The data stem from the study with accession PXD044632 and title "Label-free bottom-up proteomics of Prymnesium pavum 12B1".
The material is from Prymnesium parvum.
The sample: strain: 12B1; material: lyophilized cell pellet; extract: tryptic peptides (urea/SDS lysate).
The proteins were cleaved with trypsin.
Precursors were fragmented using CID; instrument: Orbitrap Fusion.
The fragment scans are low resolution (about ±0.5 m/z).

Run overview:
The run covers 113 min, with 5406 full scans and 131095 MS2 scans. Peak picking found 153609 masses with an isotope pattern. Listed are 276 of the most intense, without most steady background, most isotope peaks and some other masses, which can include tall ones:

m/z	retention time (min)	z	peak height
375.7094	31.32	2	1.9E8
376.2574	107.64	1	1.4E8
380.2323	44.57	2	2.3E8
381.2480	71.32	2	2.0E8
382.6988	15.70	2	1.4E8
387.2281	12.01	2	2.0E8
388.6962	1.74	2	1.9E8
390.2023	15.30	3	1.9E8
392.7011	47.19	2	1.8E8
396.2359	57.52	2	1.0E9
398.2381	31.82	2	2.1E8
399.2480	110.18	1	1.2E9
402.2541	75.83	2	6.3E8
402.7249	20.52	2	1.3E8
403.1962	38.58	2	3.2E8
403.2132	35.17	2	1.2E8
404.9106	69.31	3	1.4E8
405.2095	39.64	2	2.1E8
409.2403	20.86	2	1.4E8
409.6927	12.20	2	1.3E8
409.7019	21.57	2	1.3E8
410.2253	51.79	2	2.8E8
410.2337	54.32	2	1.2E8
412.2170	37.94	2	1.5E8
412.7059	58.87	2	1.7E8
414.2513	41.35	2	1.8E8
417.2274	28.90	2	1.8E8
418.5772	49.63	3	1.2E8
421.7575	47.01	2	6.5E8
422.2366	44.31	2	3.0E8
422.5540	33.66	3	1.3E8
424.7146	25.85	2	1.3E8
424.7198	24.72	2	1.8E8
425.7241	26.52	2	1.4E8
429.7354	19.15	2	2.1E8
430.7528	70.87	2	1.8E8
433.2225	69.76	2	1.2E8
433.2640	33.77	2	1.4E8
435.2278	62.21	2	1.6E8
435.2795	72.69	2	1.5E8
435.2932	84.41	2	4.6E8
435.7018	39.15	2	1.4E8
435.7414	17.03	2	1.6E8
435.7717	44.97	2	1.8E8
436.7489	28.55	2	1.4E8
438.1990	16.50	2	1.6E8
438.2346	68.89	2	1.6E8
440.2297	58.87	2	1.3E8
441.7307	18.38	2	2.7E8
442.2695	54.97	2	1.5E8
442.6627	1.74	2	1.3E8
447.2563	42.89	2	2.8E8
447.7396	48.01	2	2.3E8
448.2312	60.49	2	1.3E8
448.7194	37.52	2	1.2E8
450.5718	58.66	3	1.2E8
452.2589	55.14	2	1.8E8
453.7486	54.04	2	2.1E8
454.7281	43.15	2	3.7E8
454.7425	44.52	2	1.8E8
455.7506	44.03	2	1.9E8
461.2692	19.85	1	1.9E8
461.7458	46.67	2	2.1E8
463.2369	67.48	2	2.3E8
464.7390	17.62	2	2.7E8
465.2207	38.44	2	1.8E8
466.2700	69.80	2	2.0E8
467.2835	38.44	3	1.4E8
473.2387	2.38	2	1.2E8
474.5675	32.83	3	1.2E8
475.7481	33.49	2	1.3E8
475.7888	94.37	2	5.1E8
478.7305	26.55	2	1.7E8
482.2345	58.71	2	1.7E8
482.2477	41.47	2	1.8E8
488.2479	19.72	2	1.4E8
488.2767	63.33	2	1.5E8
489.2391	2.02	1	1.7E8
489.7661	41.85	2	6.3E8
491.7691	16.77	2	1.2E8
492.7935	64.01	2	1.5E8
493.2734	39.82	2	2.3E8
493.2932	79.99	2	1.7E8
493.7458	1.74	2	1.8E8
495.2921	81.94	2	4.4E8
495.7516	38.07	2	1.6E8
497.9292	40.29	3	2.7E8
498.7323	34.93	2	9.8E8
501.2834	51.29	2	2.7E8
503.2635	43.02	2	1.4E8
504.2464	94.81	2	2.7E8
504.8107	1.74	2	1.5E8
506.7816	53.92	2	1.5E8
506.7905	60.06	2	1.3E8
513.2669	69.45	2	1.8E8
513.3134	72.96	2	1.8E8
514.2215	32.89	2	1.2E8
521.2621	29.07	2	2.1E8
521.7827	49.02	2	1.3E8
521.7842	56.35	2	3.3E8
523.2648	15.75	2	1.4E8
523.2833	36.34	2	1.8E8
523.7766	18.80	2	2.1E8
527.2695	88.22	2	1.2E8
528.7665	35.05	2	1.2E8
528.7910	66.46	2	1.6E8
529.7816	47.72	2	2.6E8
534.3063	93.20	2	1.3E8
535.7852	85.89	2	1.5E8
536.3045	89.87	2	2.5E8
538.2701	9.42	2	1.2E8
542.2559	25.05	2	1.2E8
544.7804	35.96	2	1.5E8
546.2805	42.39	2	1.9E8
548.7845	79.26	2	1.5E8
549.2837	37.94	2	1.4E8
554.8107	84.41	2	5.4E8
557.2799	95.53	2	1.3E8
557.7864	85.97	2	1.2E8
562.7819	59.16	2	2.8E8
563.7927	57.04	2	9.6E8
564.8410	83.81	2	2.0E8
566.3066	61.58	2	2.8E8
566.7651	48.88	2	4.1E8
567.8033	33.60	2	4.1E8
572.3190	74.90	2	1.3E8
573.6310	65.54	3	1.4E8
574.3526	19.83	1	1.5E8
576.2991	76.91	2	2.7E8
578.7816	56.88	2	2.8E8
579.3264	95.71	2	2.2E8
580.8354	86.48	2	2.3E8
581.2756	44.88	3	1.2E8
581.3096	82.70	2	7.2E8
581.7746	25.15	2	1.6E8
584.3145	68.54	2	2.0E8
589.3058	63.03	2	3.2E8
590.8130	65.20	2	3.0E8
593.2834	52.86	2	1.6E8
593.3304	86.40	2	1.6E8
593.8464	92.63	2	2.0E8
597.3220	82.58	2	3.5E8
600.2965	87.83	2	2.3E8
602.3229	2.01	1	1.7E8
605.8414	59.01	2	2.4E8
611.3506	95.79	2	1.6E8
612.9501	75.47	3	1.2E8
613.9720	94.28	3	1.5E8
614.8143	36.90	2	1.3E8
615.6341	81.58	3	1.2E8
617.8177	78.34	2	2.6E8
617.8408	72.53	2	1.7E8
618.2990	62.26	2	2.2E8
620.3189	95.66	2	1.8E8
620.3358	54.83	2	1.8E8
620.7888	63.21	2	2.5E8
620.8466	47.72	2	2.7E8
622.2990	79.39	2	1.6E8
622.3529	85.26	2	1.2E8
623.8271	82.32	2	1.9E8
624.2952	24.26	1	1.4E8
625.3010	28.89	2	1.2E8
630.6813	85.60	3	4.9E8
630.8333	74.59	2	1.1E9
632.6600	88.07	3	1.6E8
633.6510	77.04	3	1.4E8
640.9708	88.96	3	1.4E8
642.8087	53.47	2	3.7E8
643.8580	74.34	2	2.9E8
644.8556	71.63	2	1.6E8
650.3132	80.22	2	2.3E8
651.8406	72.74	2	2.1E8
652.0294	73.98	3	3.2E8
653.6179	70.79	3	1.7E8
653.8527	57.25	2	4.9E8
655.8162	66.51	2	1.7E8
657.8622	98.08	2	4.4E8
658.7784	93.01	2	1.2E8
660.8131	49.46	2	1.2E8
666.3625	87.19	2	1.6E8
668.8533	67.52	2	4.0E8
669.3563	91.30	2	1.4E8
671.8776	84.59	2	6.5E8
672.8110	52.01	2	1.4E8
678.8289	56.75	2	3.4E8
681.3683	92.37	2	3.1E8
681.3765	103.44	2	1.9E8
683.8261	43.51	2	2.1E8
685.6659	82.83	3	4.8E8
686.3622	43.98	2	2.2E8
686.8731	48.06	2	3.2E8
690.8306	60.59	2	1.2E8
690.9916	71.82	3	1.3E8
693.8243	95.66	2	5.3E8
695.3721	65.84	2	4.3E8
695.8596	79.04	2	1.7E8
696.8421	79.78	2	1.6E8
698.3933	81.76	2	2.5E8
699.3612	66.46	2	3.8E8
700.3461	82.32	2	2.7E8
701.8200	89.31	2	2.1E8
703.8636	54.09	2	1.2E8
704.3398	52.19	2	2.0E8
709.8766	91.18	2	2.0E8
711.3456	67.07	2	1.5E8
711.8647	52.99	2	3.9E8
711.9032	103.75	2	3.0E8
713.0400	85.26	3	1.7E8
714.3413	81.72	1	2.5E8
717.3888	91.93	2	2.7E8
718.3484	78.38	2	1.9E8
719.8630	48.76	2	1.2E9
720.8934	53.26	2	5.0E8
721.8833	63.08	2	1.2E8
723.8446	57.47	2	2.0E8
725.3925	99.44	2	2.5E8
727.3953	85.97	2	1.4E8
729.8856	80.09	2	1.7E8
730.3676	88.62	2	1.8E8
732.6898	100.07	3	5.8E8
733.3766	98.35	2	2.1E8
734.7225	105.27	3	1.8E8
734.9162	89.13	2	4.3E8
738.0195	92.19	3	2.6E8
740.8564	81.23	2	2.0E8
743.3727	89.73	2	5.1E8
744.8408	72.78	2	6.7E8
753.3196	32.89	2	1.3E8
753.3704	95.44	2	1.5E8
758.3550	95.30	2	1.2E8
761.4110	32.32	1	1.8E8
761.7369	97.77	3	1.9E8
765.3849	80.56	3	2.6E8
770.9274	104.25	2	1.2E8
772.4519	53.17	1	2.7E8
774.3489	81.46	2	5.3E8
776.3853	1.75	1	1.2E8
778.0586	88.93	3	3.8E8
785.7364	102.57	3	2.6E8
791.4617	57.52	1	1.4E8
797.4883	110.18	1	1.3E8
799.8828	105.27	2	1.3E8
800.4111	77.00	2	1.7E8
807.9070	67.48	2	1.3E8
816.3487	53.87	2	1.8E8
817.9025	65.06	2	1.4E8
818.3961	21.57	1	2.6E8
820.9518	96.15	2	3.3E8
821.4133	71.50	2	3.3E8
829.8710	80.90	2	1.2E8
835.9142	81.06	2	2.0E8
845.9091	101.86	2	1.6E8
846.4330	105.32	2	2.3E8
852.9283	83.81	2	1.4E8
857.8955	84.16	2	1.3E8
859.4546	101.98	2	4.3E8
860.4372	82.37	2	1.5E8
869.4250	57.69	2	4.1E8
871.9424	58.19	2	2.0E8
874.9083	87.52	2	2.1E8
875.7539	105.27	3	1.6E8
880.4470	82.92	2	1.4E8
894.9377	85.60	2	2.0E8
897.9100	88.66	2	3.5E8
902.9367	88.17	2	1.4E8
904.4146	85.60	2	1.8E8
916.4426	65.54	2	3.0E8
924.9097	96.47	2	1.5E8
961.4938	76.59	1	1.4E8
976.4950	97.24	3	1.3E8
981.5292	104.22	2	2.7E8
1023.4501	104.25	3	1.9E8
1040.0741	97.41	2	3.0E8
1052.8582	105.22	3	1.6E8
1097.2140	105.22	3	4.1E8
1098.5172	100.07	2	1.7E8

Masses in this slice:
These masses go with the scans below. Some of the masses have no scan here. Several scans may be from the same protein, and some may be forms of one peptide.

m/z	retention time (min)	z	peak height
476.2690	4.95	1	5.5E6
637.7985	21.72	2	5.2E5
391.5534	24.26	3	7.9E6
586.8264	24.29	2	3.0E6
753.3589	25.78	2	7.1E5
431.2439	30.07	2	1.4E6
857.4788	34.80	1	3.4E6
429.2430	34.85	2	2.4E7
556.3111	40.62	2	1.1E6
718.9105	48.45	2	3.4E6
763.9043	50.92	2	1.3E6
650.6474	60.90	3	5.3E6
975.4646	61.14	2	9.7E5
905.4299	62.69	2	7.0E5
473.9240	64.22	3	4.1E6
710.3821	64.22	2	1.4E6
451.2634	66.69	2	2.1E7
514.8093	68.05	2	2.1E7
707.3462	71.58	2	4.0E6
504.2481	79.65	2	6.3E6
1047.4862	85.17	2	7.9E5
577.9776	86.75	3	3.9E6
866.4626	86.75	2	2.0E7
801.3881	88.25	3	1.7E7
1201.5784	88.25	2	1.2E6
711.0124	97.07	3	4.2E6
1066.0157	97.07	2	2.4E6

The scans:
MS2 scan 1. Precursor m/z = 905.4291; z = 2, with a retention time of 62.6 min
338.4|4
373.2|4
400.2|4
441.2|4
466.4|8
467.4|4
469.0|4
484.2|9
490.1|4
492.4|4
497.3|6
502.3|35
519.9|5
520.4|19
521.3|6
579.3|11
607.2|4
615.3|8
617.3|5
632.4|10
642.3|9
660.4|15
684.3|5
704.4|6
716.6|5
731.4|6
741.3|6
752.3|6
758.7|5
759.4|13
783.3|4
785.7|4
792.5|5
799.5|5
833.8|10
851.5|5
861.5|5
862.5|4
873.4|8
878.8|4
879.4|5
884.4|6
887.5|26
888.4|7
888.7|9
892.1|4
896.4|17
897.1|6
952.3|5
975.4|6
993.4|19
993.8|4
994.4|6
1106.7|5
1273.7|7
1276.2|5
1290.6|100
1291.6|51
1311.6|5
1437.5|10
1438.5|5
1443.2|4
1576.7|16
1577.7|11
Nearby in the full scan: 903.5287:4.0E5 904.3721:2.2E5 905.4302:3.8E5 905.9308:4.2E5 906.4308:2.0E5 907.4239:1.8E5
Top hit: [+42.0106]-TTKFPSLGGSNASGNDSK (99%)
Ions assigned:
- b3, 373.2
- a4, 492.4
- y11++, 497.3
- b4-H2O, 502.3
- b4 or y5, 520.4
- y6, 607.2
- b5, 617.3
- b6, 704.4
- y16++, 783.3
- b7-H2O, 799.5
- y17++, 833.8
- y9, 879.4
- precursor-H2O++, 896.4
- y11-H2O, 975.4
- y11, 993.4
- y14, 1290.6
- y14 13C, 1291.6
- y15, 1437.5
- y15 13C, 1438.5
- b16, 1576.7
- b16 13C, 1577.7

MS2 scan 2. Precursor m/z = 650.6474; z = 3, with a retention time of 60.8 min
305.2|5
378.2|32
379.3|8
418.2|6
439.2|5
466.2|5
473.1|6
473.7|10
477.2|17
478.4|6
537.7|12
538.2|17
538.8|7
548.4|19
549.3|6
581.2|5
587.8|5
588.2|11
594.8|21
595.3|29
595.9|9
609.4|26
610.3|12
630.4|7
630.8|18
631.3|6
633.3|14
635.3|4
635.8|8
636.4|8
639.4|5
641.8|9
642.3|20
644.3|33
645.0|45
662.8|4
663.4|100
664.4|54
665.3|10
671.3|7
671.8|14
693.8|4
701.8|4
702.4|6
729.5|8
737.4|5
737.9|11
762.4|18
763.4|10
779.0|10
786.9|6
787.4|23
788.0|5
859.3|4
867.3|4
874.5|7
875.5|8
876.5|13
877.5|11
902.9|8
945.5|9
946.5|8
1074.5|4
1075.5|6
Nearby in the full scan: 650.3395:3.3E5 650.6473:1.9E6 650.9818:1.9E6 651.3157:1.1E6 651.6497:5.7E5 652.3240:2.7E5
Top hit: SDVHGLPPAAENVDAVC[+57.0215]AK (99%)
Ions assigned:
- b6++, 305.2
- y3, 378.2
- y3 13C, 379.3
- b4, 439.2
- y4, 477.2
- y4 13C, 478.4
- b11++, 537.7
- y5, 548.4
- y5 13C, 549.3
- b12++, 595.3
- b6, 609.4
- b6 13C, 610.3
- b13++, 644.3
- y6, 663.4
- y6 13C, 664.4
- y13++, 671.3
- b14++, 701.8
- b15++, 737.4
- y7, 762.4
- y7 13C, 763.4
- b16++, 786.9
- y8, 876.5
- b18++, 902.9
- b10, 945.5
- b11, 1074.5

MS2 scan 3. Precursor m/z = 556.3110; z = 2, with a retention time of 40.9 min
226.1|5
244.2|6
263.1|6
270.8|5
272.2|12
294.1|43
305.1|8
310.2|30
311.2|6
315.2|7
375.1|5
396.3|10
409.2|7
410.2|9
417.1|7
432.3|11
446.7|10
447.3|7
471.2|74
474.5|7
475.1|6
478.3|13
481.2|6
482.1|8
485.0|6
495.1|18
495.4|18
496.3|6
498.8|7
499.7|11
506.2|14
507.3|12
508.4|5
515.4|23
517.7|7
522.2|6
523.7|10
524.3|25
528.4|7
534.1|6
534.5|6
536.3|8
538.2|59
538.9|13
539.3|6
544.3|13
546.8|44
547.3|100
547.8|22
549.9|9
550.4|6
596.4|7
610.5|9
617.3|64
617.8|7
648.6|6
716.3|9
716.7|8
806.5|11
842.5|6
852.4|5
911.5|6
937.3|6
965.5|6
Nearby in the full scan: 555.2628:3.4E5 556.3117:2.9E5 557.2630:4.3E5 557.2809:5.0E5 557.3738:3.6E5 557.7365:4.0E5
Top hit: LGPQVGQGTVR (99%)
Ions assigned:
- y3, 375.1
- b4, 396.3
- y4, 432.3
- y9++, 471.2
- b5-NH3, 478.3
- b5, 495.1
- y10++, 499.7
- precursor-H2O++, 547.3
- y6, 617.3
- y7, 716.3

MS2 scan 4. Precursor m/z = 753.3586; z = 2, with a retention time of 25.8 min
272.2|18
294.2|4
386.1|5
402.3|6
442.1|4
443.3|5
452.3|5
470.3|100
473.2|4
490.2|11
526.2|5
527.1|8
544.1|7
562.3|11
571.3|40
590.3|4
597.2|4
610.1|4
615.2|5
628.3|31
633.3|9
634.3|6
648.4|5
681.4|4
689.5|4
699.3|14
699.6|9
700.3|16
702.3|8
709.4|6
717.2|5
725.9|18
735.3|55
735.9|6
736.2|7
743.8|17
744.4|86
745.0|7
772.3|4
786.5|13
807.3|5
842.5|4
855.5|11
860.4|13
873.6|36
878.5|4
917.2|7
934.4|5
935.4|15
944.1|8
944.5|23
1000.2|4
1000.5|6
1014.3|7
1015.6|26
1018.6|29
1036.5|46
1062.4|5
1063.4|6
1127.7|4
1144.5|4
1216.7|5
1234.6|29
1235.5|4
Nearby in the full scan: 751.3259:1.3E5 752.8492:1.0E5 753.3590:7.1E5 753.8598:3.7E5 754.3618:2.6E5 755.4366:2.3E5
Top hit: SSAASSAASSAGTPTPR (99%)
Ions assigned:
- y2, 272.2
- b5-H2O, 386.1
- y4-H2O, 452.3
- y4, 470.3
- b6-H2O, 473.2
- b7, 562.3
- y5, 571.3
- y6, 628.3
- b8, 633.3
- y7-H2O, 681.4
- y7, 699.3
- b9-H2O, 702.3
- precursor-H2O++, 744.4
- y8, 786.5
- b10, 807.3
- y9-H2O, 855.5
- b11-H2O, 860.4
- y9, 873.6
- b11, 878.5
- b12, 935.4
- y10, 944.5
- y11, 1015.6
- b13-H2O, 1018.6
- b13, 1036.5
- b15-H2O, 1216.7
- b15, 1234.6
- b15 13C, 1235.5

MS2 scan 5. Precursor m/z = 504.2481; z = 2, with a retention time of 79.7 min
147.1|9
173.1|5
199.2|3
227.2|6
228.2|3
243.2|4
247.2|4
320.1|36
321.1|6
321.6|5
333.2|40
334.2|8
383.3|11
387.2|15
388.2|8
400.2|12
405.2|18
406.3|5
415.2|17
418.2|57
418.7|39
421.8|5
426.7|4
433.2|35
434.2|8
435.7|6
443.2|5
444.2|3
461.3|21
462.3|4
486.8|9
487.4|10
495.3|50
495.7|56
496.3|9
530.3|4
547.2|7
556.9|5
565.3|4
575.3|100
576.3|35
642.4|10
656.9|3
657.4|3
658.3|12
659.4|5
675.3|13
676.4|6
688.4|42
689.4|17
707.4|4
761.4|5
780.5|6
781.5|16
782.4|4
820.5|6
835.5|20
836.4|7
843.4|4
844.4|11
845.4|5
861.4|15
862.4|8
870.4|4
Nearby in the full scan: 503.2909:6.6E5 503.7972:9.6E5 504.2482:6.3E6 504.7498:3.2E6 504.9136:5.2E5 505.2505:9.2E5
Top hit: GDFLNQWK (99%)
Ions assigned:
- y1, 147.1
- b2, 173.1
- b3, 320.1
- y2, 333.2
- a4, 405.2
- b4-H2O, 415.2
- y6++, 418.2
- b4, 433.2
- b4 13C, 434.2
- y3-H2O, 443.2
- y3, 461.3
- y3 13C, 462.3
- precursor-H2O++, 495.7
- b5-NH3, 530.3
- b5, 547.2
- y4, 575.3
- y4 13C, 576.3
- b6-H2O, 657.4
- b6-NH3, 658.3
- b6-NH3 13C, 659.4
- b6, 675.3
- b6 13C, 676.4
- y5, 688.4
- y5 13C, 689.4
- y6, 835.5
- y6 13C, 836.4
- b7-H2O, 843.4
- b7-NH3, 844.4
- b7-NH3 13C, 845.4
- b7, 861.4
- b7 13C, 862.4

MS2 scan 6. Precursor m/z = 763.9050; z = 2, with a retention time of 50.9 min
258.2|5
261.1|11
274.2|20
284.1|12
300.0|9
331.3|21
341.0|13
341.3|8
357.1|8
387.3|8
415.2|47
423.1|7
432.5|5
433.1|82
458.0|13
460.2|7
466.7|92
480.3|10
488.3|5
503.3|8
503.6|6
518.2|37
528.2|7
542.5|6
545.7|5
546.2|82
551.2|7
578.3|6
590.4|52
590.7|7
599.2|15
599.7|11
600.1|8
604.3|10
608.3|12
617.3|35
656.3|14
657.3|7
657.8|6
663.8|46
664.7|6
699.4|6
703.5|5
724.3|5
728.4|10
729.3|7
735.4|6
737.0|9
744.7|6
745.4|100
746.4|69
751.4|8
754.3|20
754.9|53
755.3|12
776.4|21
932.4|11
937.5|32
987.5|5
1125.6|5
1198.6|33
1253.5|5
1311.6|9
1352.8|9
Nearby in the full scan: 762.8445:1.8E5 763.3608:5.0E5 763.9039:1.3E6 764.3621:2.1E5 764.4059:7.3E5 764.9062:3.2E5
Top hit: VVLPADRGEGMQVR (98%)
Ions assigned:
- y2, 274.2
- a3, 284.1
- y8-H2O++, 458.0
- y8++, 466.7
- b5, 480.3
- y5, 590.4
- y11++, 608.3
- b7, 751.4
- precursor-H2O++, 754.9
- y7, 776.4
- y8, 932.4
- b9, 937.5
- b11, 1125.6
- b12, 1253.5
- y12-NH3, 1311.6
- b13, 1352.8

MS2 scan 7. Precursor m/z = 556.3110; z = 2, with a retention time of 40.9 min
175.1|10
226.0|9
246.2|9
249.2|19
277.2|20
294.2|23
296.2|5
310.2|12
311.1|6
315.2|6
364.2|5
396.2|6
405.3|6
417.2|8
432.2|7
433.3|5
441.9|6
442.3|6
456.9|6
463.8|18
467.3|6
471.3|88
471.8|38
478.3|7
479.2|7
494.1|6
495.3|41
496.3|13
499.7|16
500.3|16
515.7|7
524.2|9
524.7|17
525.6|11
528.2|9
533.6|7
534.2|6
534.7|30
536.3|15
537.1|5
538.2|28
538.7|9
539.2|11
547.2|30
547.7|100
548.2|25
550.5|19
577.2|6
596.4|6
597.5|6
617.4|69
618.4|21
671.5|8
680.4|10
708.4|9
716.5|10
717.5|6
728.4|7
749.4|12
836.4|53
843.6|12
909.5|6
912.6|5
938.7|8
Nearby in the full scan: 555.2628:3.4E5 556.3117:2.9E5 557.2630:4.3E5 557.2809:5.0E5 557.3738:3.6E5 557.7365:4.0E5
The same precursor as scan 3 and at about the same time. Recurring here: that scan's b4, b5, y4, y6, y7, y9++ and y10++.
Top hit: LGPQVGQGTVR (99%)
Ions assigned:
- y1, 175.1
- b4, 396.2
- y4, 432.2
- a5, 467.3
- y9++, 471.3
- b5-NH3, 478.3
- b5, 495.3
- b5 13C, 496.3
- y10++, 499.7
- b6-H2O, 534.2
- precursor-H2O++, 547.7
- y6, 617.4
- y6 13C, 618.4
- b7, 680.4
- y7, 716.5
- y7 13C, 717.5
- a10, 909.5

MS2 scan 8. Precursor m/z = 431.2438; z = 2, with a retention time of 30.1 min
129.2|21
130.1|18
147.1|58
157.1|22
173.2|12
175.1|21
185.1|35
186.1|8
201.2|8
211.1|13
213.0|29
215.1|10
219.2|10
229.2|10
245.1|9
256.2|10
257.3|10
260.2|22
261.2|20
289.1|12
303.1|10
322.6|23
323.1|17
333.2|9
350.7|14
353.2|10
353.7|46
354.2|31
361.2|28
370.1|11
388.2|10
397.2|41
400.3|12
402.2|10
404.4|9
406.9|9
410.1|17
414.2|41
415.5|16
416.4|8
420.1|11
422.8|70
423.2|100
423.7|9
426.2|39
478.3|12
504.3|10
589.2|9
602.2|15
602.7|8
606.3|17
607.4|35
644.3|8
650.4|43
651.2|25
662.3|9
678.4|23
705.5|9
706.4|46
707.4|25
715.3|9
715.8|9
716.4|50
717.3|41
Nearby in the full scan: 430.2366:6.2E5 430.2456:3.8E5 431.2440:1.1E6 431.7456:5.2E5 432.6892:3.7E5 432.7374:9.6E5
Top hit: GVVQM[+15.9949]AIK (98%)
Ions assigned:
- a2 or y1-H2O, 129.2
- y1, 147.1
- b2, 157.1
- b3, 256.2
- y2, 260.2
- y4, 478.3
- b6, 602.2
- y5, 606.3
- y6, 705.5
- b7, 715.3

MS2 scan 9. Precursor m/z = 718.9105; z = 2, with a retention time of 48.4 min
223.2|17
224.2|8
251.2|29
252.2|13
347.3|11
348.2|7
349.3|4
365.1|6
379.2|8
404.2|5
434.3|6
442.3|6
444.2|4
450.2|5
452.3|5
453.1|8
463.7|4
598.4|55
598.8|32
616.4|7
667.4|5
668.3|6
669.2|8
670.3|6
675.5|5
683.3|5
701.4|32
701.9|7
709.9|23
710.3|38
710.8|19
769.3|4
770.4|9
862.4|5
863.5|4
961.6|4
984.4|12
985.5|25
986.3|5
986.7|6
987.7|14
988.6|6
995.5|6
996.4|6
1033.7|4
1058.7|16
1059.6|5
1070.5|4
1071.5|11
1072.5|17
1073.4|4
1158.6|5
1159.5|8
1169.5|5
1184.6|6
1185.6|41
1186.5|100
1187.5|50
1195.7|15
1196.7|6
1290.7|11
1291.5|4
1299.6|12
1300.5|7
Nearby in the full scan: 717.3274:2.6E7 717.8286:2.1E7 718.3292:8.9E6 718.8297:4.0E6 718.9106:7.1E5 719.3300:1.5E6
Top hit: LQHANSAVVLSAVK (90%)
Ions assigned:
- b3, 379.2
- y4, 404.2
- b4, 450.2
- y12++, 598.4
- y6, 616.4
- precursor-H2O++, 710.3
- y10, 987.7
- y10 13C, 988.6
- b10, 1033.7
- y11, 1058.7
- y11 13C, 1059.6
- y12, 1195.7
- y12 13C, 1196.7
- b13, 1290.7
- b13 13C, 1291.5

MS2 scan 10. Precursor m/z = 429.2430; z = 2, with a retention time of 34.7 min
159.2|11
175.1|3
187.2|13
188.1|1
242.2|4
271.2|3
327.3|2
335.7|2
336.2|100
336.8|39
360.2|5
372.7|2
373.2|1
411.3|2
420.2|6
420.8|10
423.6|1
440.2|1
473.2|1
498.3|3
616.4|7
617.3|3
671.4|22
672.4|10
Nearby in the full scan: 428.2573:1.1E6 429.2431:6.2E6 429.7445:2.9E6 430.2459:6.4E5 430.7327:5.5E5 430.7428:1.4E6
Top hit: SVPTLGAGR (98%)
Ions assigned:
- a2, 159.2
- y1, 175.1
- b2, 187.2
- y7++, 336.2
- y4, 360.2
- precursor-H2O++, 420.2
- b5, 498.3
- y7, 671.4
- y7 13C, 672.4

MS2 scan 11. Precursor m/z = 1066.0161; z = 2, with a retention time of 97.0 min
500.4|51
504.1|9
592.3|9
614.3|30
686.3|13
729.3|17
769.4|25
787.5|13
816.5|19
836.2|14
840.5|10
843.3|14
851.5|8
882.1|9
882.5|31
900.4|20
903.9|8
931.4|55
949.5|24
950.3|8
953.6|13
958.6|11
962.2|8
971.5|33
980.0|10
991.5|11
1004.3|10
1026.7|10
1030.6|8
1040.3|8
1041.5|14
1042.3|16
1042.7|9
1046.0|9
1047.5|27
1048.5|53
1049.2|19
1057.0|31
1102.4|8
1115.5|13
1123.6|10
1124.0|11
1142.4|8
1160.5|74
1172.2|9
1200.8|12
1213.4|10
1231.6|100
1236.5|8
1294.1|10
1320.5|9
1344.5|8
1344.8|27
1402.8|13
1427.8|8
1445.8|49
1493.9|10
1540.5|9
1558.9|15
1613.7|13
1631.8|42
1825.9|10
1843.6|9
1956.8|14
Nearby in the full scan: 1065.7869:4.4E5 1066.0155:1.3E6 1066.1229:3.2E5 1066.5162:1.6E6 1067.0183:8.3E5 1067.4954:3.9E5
Top hit: MVQDVLTLATQDSDNPDLR (99%)
Ions assigned:
- y4, 500.4
- y5, 614.3
- b6, 686.3
- y6, 729.3
- b7-H2O, 769.4
- b7, 787.5
- y7, 816.5
- b8-H2O, 882.5
- b8, 900.4
- y8, 931.4
- b9-H2O, 953.6
- b9, 971.5
- y9-H2O, 1041.5
- precursor-H2O++, 1057.0
- y10-H2O, 1142.4
- y10, 1160.5
- b11, 1200.8
- y11, 1231.6
- y12, 1344.8
- b13, 1402.8
- y13-H2O, 1427.8
- y13, 1445.8
- y14, 1558.9
- b15-H2O, 1613.7
- b15, 1631.8
- b17-H2O, 1825.9
- b17, 1843.6
- b18, 1956.8

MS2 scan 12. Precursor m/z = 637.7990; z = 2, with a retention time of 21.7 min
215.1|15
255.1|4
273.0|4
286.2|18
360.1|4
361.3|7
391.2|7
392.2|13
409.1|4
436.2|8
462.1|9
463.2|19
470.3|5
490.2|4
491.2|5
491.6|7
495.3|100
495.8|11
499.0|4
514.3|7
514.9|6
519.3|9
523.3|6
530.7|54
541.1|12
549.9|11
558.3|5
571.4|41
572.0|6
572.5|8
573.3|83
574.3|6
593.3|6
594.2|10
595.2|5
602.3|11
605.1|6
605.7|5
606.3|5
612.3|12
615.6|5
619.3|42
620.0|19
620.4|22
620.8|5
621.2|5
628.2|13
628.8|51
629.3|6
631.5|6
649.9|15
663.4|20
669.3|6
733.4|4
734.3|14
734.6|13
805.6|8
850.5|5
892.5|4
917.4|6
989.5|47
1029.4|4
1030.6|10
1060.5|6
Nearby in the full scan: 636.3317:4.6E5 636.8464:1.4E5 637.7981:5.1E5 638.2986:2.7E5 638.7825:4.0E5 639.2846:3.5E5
Top hit: DVAPSAAGSGGTER (99%)
Ions assigned:
- b2, 215.1
- b3, 286.2
- y4, 462.1
- b5, 470.3
- y11++, 495.3
- y5, 519.3
- b6-H2O, 523.3
- y12++, 530.7
- b6, 541.1
- y13-H2O++, 571.4
- b7-H2O, 594.2
- b7-H2O 13C, 595.2
- b7, 612.3
- precursor-H2O++, 628.8
- y7, 663.4
- b8, 669.3
- y8, 734.3
- y9, 805.6
- y10, 892.5
- y11, 989.5
- y12, 1060.5

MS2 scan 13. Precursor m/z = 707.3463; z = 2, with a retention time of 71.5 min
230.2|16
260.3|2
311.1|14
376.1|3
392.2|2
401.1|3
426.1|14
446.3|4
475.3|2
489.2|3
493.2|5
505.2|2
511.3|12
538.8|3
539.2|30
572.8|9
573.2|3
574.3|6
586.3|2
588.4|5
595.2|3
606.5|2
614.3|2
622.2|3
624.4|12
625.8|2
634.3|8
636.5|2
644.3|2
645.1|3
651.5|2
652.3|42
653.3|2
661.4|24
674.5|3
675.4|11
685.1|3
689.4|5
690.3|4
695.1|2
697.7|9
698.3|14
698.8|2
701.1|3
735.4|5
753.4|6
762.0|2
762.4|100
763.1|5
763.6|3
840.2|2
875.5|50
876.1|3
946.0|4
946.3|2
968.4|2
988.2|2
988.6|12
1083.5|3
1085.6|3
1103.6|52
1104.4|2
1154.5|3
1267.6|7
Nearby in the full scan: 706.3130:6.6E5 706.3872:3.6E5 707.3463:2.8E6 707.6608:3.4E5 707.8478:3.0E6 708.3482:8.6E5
Top hit: YM[+15.9949]DLITSQDALK (99%)
Ions assigned:
- y2, 260.3
- b2, 311.1
- b3, 426.1
- y4, 446.3
- a4, 511.3
- b4, 539.2
- y5, 574.3
- a5, 624.4
- b5-H2O, 634.3
- y6-NH3, 644.3
- b5, 652.3
- b5 13C, 653.3
- y6, 661.4
- precursor-H2O++, 698.3
- b6-H2O, 735.4
- b6, 753.4
- y7, 762.4
- y8, 875.5
- b8, 968.4
- y9, 988.6
- b9, 1083.5
- y10-H2O, 1085.6
- y10, 1103.6
- y10 13C, 1104.4
- b10, 1154.5
- b11, 1267.6

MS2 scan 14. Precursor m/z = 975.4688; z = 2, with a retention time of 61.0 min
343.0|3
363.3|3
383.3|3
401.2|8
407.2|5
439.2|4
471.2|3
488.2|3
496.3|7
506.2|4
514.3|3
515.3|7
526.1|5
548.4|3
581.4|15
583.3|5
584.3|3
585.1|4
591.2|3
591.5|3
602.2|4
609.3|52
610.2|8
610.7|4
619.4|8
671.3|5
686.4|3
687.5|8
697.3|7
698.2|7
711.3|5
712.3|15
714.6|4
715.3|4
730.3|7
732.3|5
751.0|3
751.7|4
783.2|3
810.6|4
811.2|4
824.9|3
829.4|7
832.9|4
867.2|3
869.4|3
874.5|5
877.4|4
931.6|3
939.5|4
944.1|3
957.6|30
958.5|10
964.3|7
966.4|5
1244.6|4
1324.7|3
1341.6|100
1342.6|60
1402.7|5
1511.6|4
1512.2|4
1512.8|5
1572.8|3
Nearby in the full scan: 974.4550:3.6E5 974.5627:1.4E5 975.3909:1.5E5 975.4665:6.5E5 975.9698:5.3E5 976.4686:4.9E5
The same neutral mass as scan 2, in a different charge state and at about the same time. Recurring here: scan 2's b4, b6, y5 and y13++.
Top hit: SDVHGLPPAAENVDAVC[+57.0215]AK (99%)
Ions assigned:
- b4, 439.2
- b5, 496.3
- y5, 548.4
- a6, 581.4
- b6, 609.3
- b6 13C, 610.2
- y13++, 671.3
- y12, 1244.6
- y13-NH3, 1324.7
- y13, 1341.6
- y13 13C, 1342.6
- b14, 1402.7
- b16, 1572.8

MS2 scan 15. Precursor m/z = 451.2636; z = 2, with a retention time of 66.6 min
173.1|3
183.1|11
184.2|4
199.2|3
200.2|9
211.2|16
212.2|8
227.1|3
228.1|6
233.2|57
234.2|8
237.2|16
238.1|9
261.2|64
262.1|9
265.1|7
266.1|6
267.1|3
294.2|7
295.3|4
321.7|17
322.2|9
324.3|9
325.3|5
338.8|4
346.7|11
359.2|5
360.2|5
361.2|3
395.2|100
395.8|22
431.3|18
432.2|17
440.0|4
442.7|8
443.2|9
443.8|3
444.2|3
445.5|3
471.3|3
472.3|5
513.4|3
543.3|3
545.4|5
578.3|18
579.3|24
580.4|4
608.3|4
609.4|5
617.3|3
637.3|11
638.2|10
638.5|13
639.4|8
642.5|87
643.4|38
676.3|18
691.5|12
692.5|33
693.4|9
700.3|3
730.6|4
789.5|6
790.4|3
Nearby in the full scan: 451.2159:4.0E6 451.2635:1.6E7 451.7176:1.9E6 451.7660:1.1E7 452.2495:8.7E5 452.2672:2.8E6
Top hit: no reliable match

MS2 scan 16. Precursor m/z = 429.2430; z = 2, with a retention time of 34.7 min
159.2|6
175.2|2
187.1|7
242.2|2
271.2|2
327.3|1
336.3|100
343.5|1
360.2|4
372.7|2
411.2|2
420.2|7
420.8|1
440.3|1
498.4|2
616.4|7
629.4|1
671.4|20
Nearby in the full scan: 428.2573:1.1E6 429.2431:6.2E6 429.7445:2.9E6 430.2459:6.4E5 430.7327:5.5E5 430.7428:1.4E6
The same precursor as scan 10 and at about the same time. Recurring here: scan 10's b2, b5, y1, y4, y7 and y7++.
Top hit: SVPTLGAGR (90%)
Ions assigned:
- a2, 159.2
- y1, 175.2
- b2, 187.1
- y7++, 336.3
- y4, 360.2
- precursor-H2O++, 420.2
- b5, 498.4
- y7, 671.4

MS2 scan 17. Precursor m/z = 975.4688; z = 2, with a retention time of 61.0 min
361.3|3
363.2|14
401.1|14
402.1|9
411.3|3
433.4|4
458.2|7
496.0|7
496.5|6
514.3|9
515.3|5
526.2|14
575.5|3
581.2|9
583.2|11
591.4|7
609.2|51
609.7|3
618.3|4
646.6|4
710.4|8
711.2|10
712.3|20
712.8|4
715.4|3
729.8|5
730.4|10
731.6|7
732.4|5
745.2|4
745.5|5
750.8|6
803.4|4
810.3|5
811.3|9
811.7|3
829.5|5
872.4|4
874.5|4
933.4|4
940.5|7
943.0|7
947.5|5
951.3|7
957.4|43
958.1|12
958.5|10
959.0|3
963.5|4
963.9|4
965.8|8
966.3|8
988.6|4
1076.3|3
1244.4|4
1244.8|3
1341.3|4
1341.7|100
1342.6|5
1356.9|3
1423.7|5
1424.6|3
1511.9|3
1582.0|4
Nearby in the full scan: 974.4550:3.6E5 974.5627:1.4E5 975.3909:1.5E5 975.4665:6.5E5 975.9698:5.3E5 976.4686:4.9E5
Same precursor as scan 14 and at about the same time. The peaks in common include that scan's b5, b6 and y13.
Top hit: SDVHGLPPAAENVDAVC[+57.0215]AK (90%)
Ions assigned:
- a4, 411.3
- b5, 496.0
- a6, 581.2
- b6-H2O, 591.4
- b6, 609.2
- y7-NH3, 745.5
- b8, 803.4
- y13, 1341.7
- y13 13C, 1342.6
- y15, 1511.9

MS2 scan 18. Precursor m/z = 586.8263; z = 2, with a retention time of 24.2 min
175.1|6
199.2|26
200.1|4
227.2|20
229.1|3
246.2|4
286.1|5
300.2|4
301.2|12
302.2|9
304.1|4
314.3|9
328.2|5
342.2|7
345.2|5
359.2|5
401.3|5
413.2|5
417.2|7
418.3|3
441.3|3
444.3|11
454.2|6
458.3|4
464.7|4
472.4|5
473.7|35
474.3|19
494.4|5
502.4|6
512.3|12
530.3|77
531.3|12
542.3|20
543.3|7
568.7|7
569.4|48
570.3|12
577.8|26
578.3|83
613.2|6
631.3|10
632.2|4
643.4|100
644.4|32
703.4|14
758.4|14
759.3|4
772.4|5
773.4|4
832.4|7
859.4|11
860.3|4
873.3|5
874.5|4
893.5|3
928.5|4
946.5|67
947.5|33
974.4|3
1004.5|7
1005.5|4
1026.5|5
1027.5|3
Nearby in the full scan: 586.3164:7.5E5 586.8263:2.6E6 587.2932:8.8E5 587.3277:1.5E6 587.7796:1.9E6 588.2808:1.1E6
Top hit: LLSTDPEAAKK (99%)
Ions assigned:
- a2, 199.2
- b2, 227.2
- a3, 286.1
- b3, 314.3
- y3-H2O, 328.2
- y4, 417.2
- y4 13C, 418.3
- y9++, 473.7
- b5-H2O, 512.3
- b5, 530.3
- b5 13C, 531.3
- precursor-H2O++, 577.8
- y6, 643.4
- y6 13C, 644.4
- y7, 758.4
- y7 13C, 759.3
- y8, 859.4
- y8 13C, 860.3
- y9-H2O, 928.5
- y9, 946.5
- y9 13C, 947.5
- b10, 1026.5
- b10 13C, 1027.5

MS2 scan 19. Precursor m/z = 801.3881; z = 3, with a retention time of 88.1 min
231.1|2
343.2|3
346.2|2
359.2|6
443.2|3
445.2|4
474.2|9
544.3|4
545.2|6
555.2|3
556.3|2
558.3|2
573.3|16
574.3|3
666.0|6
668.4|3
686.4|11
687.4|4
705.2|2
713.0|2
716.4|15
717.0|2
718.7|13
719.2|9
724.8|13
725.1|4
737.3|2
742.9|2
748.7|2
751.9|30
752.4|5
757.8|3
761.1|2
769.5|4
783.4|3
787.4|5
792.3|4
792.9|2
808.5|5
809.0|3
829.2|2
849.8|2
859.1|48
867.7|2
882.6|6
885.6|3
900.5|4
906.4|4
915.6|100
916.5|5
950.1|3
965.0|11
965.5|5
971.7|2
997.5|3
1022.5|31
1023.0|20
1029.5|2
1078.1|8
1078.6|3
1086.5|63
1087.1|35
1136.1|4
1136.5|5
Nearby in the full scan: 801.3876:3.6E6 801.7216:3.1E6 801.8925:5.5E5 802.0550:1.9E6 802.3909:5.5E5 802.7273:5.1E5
Against scan 11, the neutral mass is about 271.12 Da heavier. Recurring here: scan 11's b6, b7 and b8. Shifted by that mass: that scan's y5 to 885.6 (y7 here).
Top hit: MVQDVLTLATQDSDNPDLRDR (99%)
Ions assigned:
- b2, 231.1
- b3, 359.2
- y7++, 443.2
- b4, 474.2
- y9++, 544.3
- a5, 545.2
- b5-H2O, 555.2
- b5, 573.3
- b5 13C, 574.3
- y11++, 666.0
- b6-H2O, 668.4
- b6, 686.4
- b6 13C, 687.4
- y12++, 716.4
- y19+++, 724.8
- y13++, 751.9
- b7-H2O, 769.5
- b7, 787.4
- y14++, 808.5
- y15++, 859.1
- b8-H2O, 882.6
- y7, 885.6
- b8, 900.5
- y16++, 915.6
- y17++, 965.0
- y18++, 1022.5
- y19++, 1086.5
- y20++, 1136.1

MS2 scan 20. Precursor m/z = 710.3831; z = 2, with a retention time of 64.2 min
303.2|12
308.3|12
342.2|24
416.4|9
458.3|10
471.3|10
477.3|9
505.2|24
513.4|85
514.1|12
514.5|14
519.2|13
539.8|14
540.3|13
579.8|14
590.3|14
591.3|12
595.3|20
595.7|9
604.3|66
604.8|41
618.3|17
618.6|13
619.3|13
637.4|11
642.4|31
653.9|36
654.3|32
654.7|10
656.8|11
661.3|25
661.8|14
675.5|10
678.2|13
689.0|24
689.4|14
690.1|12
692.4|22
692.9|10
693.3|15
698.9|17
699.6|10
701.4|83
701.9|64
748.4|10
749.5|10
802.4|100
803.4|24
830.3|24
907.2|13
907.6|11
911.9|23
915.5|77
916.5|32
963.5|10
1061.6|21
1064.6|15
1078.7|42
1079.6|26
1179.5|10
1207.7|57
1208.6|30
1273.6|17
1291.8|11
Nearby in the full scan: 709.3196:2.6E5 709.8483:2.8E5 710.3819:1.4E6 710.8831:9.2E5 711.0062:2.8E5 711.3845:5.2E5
Top hit: IVEYLC[+57.0215]EPLRK (99%)
Ions assigned:
- y2, 303.2
- b3, 342.2
- y3, 416.4
- y7++, 458.3
- a4, 477.3
- b4, 505.2
- y4, 513.4
- y8++, 539.8
- y9++, 604.3
- b5, 618.3
- y5, 642.4
- y10++, 653.9
- precursor-H2O++, 701.4
- y6, 802.4
- y6 13C, 803.4
- y7, 915.5
- y7 13C, 916.5
- y8-NH3, 1061.6
- y8, 1078.7
- y8 13C, 1079.6
- y9, 1207.7
- y9 13C, 1208.6
- b10, 1273.6

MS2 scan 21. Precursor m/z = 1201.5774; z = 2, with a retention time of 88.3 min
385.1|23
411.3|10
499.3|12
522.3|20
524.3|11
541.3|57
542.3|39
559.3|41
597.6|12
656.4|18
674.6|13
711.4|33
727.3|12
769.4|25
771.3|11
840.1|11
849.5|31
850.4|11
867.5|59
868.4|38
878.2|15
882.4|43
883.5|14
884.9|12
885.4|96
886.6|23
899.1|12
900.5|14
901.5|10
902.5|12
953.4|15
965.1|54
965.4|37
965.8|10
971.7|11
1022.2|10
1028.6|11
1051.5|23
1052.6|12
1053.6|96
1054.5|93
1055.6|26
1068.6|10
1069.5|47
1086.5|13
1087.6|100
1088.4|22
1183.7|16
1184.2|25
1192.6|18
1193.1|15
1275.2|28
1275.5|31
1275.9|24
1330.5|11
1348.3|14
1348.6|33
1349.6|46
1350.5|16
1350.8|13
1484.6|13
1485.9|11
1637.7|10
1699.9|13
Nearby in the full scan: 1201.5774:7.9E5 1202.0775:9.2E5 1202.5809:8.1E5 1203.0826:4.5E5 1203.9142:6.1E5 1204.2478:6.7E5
Same neutral mass as scan 19, in a different charge state and at about the same time. Recurring here: that scan's b8, y7, y17++ and y19++.
Top hit: MVQDVLTLATQDSDNPDLRDR (99%)
Ions assigned:
- y4, 559.3
- y5-H2O, 656.4
- y5, 674.6
- b7-H2O, 769.4
- y6, 771.3
- b8-H2O, 882.4
- y7, 885.4
- y7 13C, 886.6
- b8, 900.5
- b8 13C, 901.5
- b9-H2O, 953.4
- y17++, 965.1
- b9, 971.7
- y19++, 1086.5
- y9, 1087.6
- y9 13C, 1088.4
- b11-NH3, 1183.7
- precursor-H2O++, 1192.6
- y11, 1330.5
- y13-H2O, 1484.6
- y15-NH3, 1699.9

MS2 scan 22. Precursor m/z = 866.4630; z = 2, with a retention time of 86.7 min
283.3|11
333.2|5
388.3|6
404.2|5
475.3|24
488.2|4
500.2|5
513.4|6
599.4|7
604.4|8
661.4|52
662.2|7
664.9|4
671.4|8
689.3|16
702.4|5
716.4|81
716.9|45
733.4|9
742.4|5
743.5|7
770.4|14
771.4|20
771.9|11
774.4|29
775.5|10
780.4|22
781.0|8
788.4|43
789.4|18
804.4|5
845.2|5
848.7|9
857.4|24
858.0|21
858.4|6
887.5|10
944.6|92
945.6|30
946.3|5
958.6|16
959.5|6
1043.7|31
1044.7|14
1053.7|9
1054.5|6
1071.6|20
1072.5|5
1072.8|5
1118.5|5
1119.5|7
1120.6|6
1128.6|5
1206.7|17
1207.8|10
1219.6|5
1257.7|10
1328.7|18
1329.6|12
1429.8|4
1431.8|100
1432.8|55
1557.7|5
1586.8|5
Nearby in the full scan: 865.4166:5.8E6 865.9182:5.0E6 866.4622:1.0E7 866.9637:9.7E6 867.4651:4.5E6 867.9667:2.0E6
Top hit: ATQPQYVGLLGESIQK (99%)
Ions assigned:
- b3-H2O, 283.3
- y3, 388.3
- y4, 475.3
- y10-H2O++, 513.4
- y5, 604.4
- y6, 661.4
- b6-H2O, 671.4
- b6, 689.3
- y13++, 716.4
- b7-H2O, 770.4
- b7-NH3, 771.4
- y7, 774.4
- y7 13C, 775.5
- y14++, 780.4
- b7, 788.4
- b7 13C, 789.4
- precursor-H2O++, 857.4
- y8, 887.5
- y9, 944.6
- y9 13C, 945.6
- b9, 958.6
- b9 13C, 959.5
- y10, 1043.7
- y10 13C, 1044.7
- b10-H2O, 1053.7
- b10, 1071.6
- b10 13C, 1072.5
- b11, 1128.6
- y11, 1206.7
- y11 13C, 1207.8
- b12, 1257.7
- a14, 1429.8
- y13, 1431.8
- y13 13C, 1432.8

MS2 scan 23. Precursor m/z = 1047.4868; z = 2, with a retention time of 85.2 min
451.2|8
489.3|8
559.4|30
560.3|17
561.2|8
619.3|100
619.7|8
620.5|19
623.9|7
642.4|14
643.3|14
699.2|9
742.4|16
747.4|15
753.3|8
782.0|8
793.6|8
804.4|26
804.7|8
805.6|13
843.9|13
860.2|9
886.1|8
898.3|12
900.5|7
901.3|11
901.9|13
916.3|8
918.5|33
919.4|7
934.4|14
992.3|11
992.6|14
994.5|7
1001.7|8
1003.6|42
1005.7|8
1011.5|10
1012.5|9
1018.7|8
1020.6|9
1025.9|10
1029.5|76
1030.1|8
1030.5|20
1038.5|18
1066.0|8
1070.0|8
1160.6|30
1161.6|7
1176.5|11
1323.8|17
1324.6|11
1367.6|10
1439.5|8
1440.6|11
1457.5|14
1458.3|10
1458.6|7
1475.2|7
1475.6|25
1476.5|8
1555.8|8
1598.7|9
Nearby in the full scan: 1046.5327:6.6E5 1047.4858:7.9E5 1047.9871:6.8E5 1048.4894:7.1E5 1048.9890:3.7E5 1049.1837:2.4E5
Top hit: YSSASSSTYLENGQPFSIR (90%)
Ions assigned:
- y5, 619.3
- a7, 642.4
- y6, 747.4
- b8-H2O, 753.3
- y7, 804.4
- y15++, 843.9
- y8-H2O, 900.5
- b9-H2O, 916.3
- y8, 918.5
- y8 13C, 919.4
- b9, 934.4
- y9-H2O or b10-H2O, 1029.5
- precursor-H2O++, 1038.5
- y10, 1160.6
- y10 13C, 1161.6
- b11, 1176.5
- y11, 1323.8
- y11 13C, 1324.6
- b14-H2O, 1457.5
- b14, 1475.6
- b14 13C, 1476.5
- y14, 1598.7

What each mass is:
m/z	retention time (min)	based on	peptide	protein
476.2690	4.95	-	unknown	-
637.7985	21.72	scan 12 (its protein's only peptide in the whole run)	DVAPSAAGSGGTER	C2 NT-type domain-containing protein (A0AB34IHV8) (rests on one peptide)
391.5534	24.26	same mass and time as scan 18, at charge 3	LLSTDPEAAKK	Beta-adaptin appendage C-terminal subdomain domain-containing protein (A0AB34IUV0)
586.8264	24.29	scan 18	LLSTDPEAAKK	Beta-adaptin appendage C-terminal subdomain domain-containing protein (A0AB34IUV0)
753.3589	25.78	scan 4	SSAASSAASSAGTPTPR	Peptidase A1 domain-containing protein (A0AB34K7M6)
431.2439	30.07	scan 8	GVVQM[+15.9949]AIK	Beta-adaptin appendage C-terminal subdomain domain-containing protein (A0AB34IUV0)
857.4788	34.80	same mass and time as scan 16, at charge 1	SVPTLGAGR	Beta-adaptin appendage C-terminal subdomain domain-containing protein (A0AB34IUV0)
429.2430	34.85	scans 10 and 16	SVPTLGAGR	Beta-adaptin appendage C-terminal subdomain domain-containing protein (A0AB34IUV0)
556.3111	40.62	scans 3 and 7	LGPQVGQGTVR	RRM domain-containing protein (A0AB34JYN6)
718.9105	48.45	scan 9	LQHANSAVVLSAVK	Beta-adaptin appendage C-terminal subdomain domain-containing protein (A0AB34IUV0)
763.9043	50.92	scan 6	VVLPADRGEGMQVR	Beta-adaptin appendage C-terminal subdomain domain-containing protein (A0AB34IUV0)
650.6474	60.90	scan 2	SDVHGLPPAAENVDAVC[+57.0215]AK	Beta-adaptin appendage C-terminal subdomain domain-containing protein (A0AB34IUV0)
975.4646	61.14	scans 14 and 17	SDVHGLPPAAENVDAVC[+57.0215]AK	Beta-adaptin appendage C-terminal subdomain domain-containing protein (A0AB34IUV0)
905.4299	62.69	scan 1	[+42.0106]-TTKFPSLGGSNASGNDSK	Beta-adaptin appendage C-terminal subdomain domain-containing protein (A0AB34IUV0)
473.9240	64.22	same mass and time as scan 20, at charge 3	IVEYLC[+57.0215]EPLRK	Beta-adaptin appendage C-terminal subdomain domain-containing protein (A0AB34IUV0)
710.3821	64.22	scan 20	IVEYLC[+57.0215]EPLRK	Beta-adaptin appendage C-terminal subdomain domain-containing protein (A0AB34IUV0)
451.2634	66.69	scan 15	unknown	-
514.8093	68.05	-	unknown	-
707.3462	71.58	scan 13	YM[+15.9949]DLITSQDALK	Beta-adaptin appendage C-terminal subdomain domain-containing protein (A0AB34IUV0)
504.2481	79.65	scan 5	GDFLNQWK	Beta-adaptin appendage C-terminal subdomain domain-containing protein (A0AB34IUV0)
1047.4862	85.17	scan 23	YSSASSSTYLENGQPFSIR	Peptidase A1 domain-containing protein (A0AB34K7M6)
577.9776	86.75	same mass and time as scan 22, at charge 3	ATQPQYVGLLGESIQK	Beta-adaptin appendage C-terminal subdomain domain-containing protein (A0AB34IUV0)
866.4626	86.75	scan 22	ATQPQYVGLLGESIQK	Beta-adaptin appendage C-terminal subdomain domain-containing protein (A0AB34IUV0)
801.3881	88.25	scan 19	MVQDVLTLATQDSDNPDLRDR	Beta-adaptin appendage C-terminal subdomain domain-containing protein (A0AB34IUV0)
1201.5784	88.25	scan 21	MVQDVLTLATQDSDNPDLRDR	Beta-adaptin appendage C-terminal subdomain domain-containing protein (A0AB34IUV0)
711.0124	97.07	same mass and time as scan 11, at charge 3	MVQDVLTLATQDSDNPDLR	Beta-adaptin appendage C-terminal subdomain domain-containing protein (A0AB34IUV0)
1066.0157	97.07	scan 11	MVQDVLTLATQDSDNPDLR	Beta-adaptin appendage C-terminal subdomain domain-containing protein (A0AB34IUV0)

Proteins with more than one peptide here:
- Scans 1, 2, 5, 6, 8, 9, 10, 11, 13, 14, 16, 17, 18, 19, 20, 21 and 22: 13 peptides of Beta-adaptin appendage C-terminal subdomain domain-containing protein (AB1Y20_007749, A0AB34IUV0). These scans cover residues 2-19, 132-142, 263-276, 281-292, 516-536, 543-553, 602-610, 695-708, 785-792, 819-826, 834-852 and 904-919 of its 923 residues.
- Scans 4 and 23: 2 peptides of Peptidase A1 domain-containing protein (AB1Y20_009992, A0AB34K7M6). These scans cover residues 51-67 and 168-186 of its 433 residues.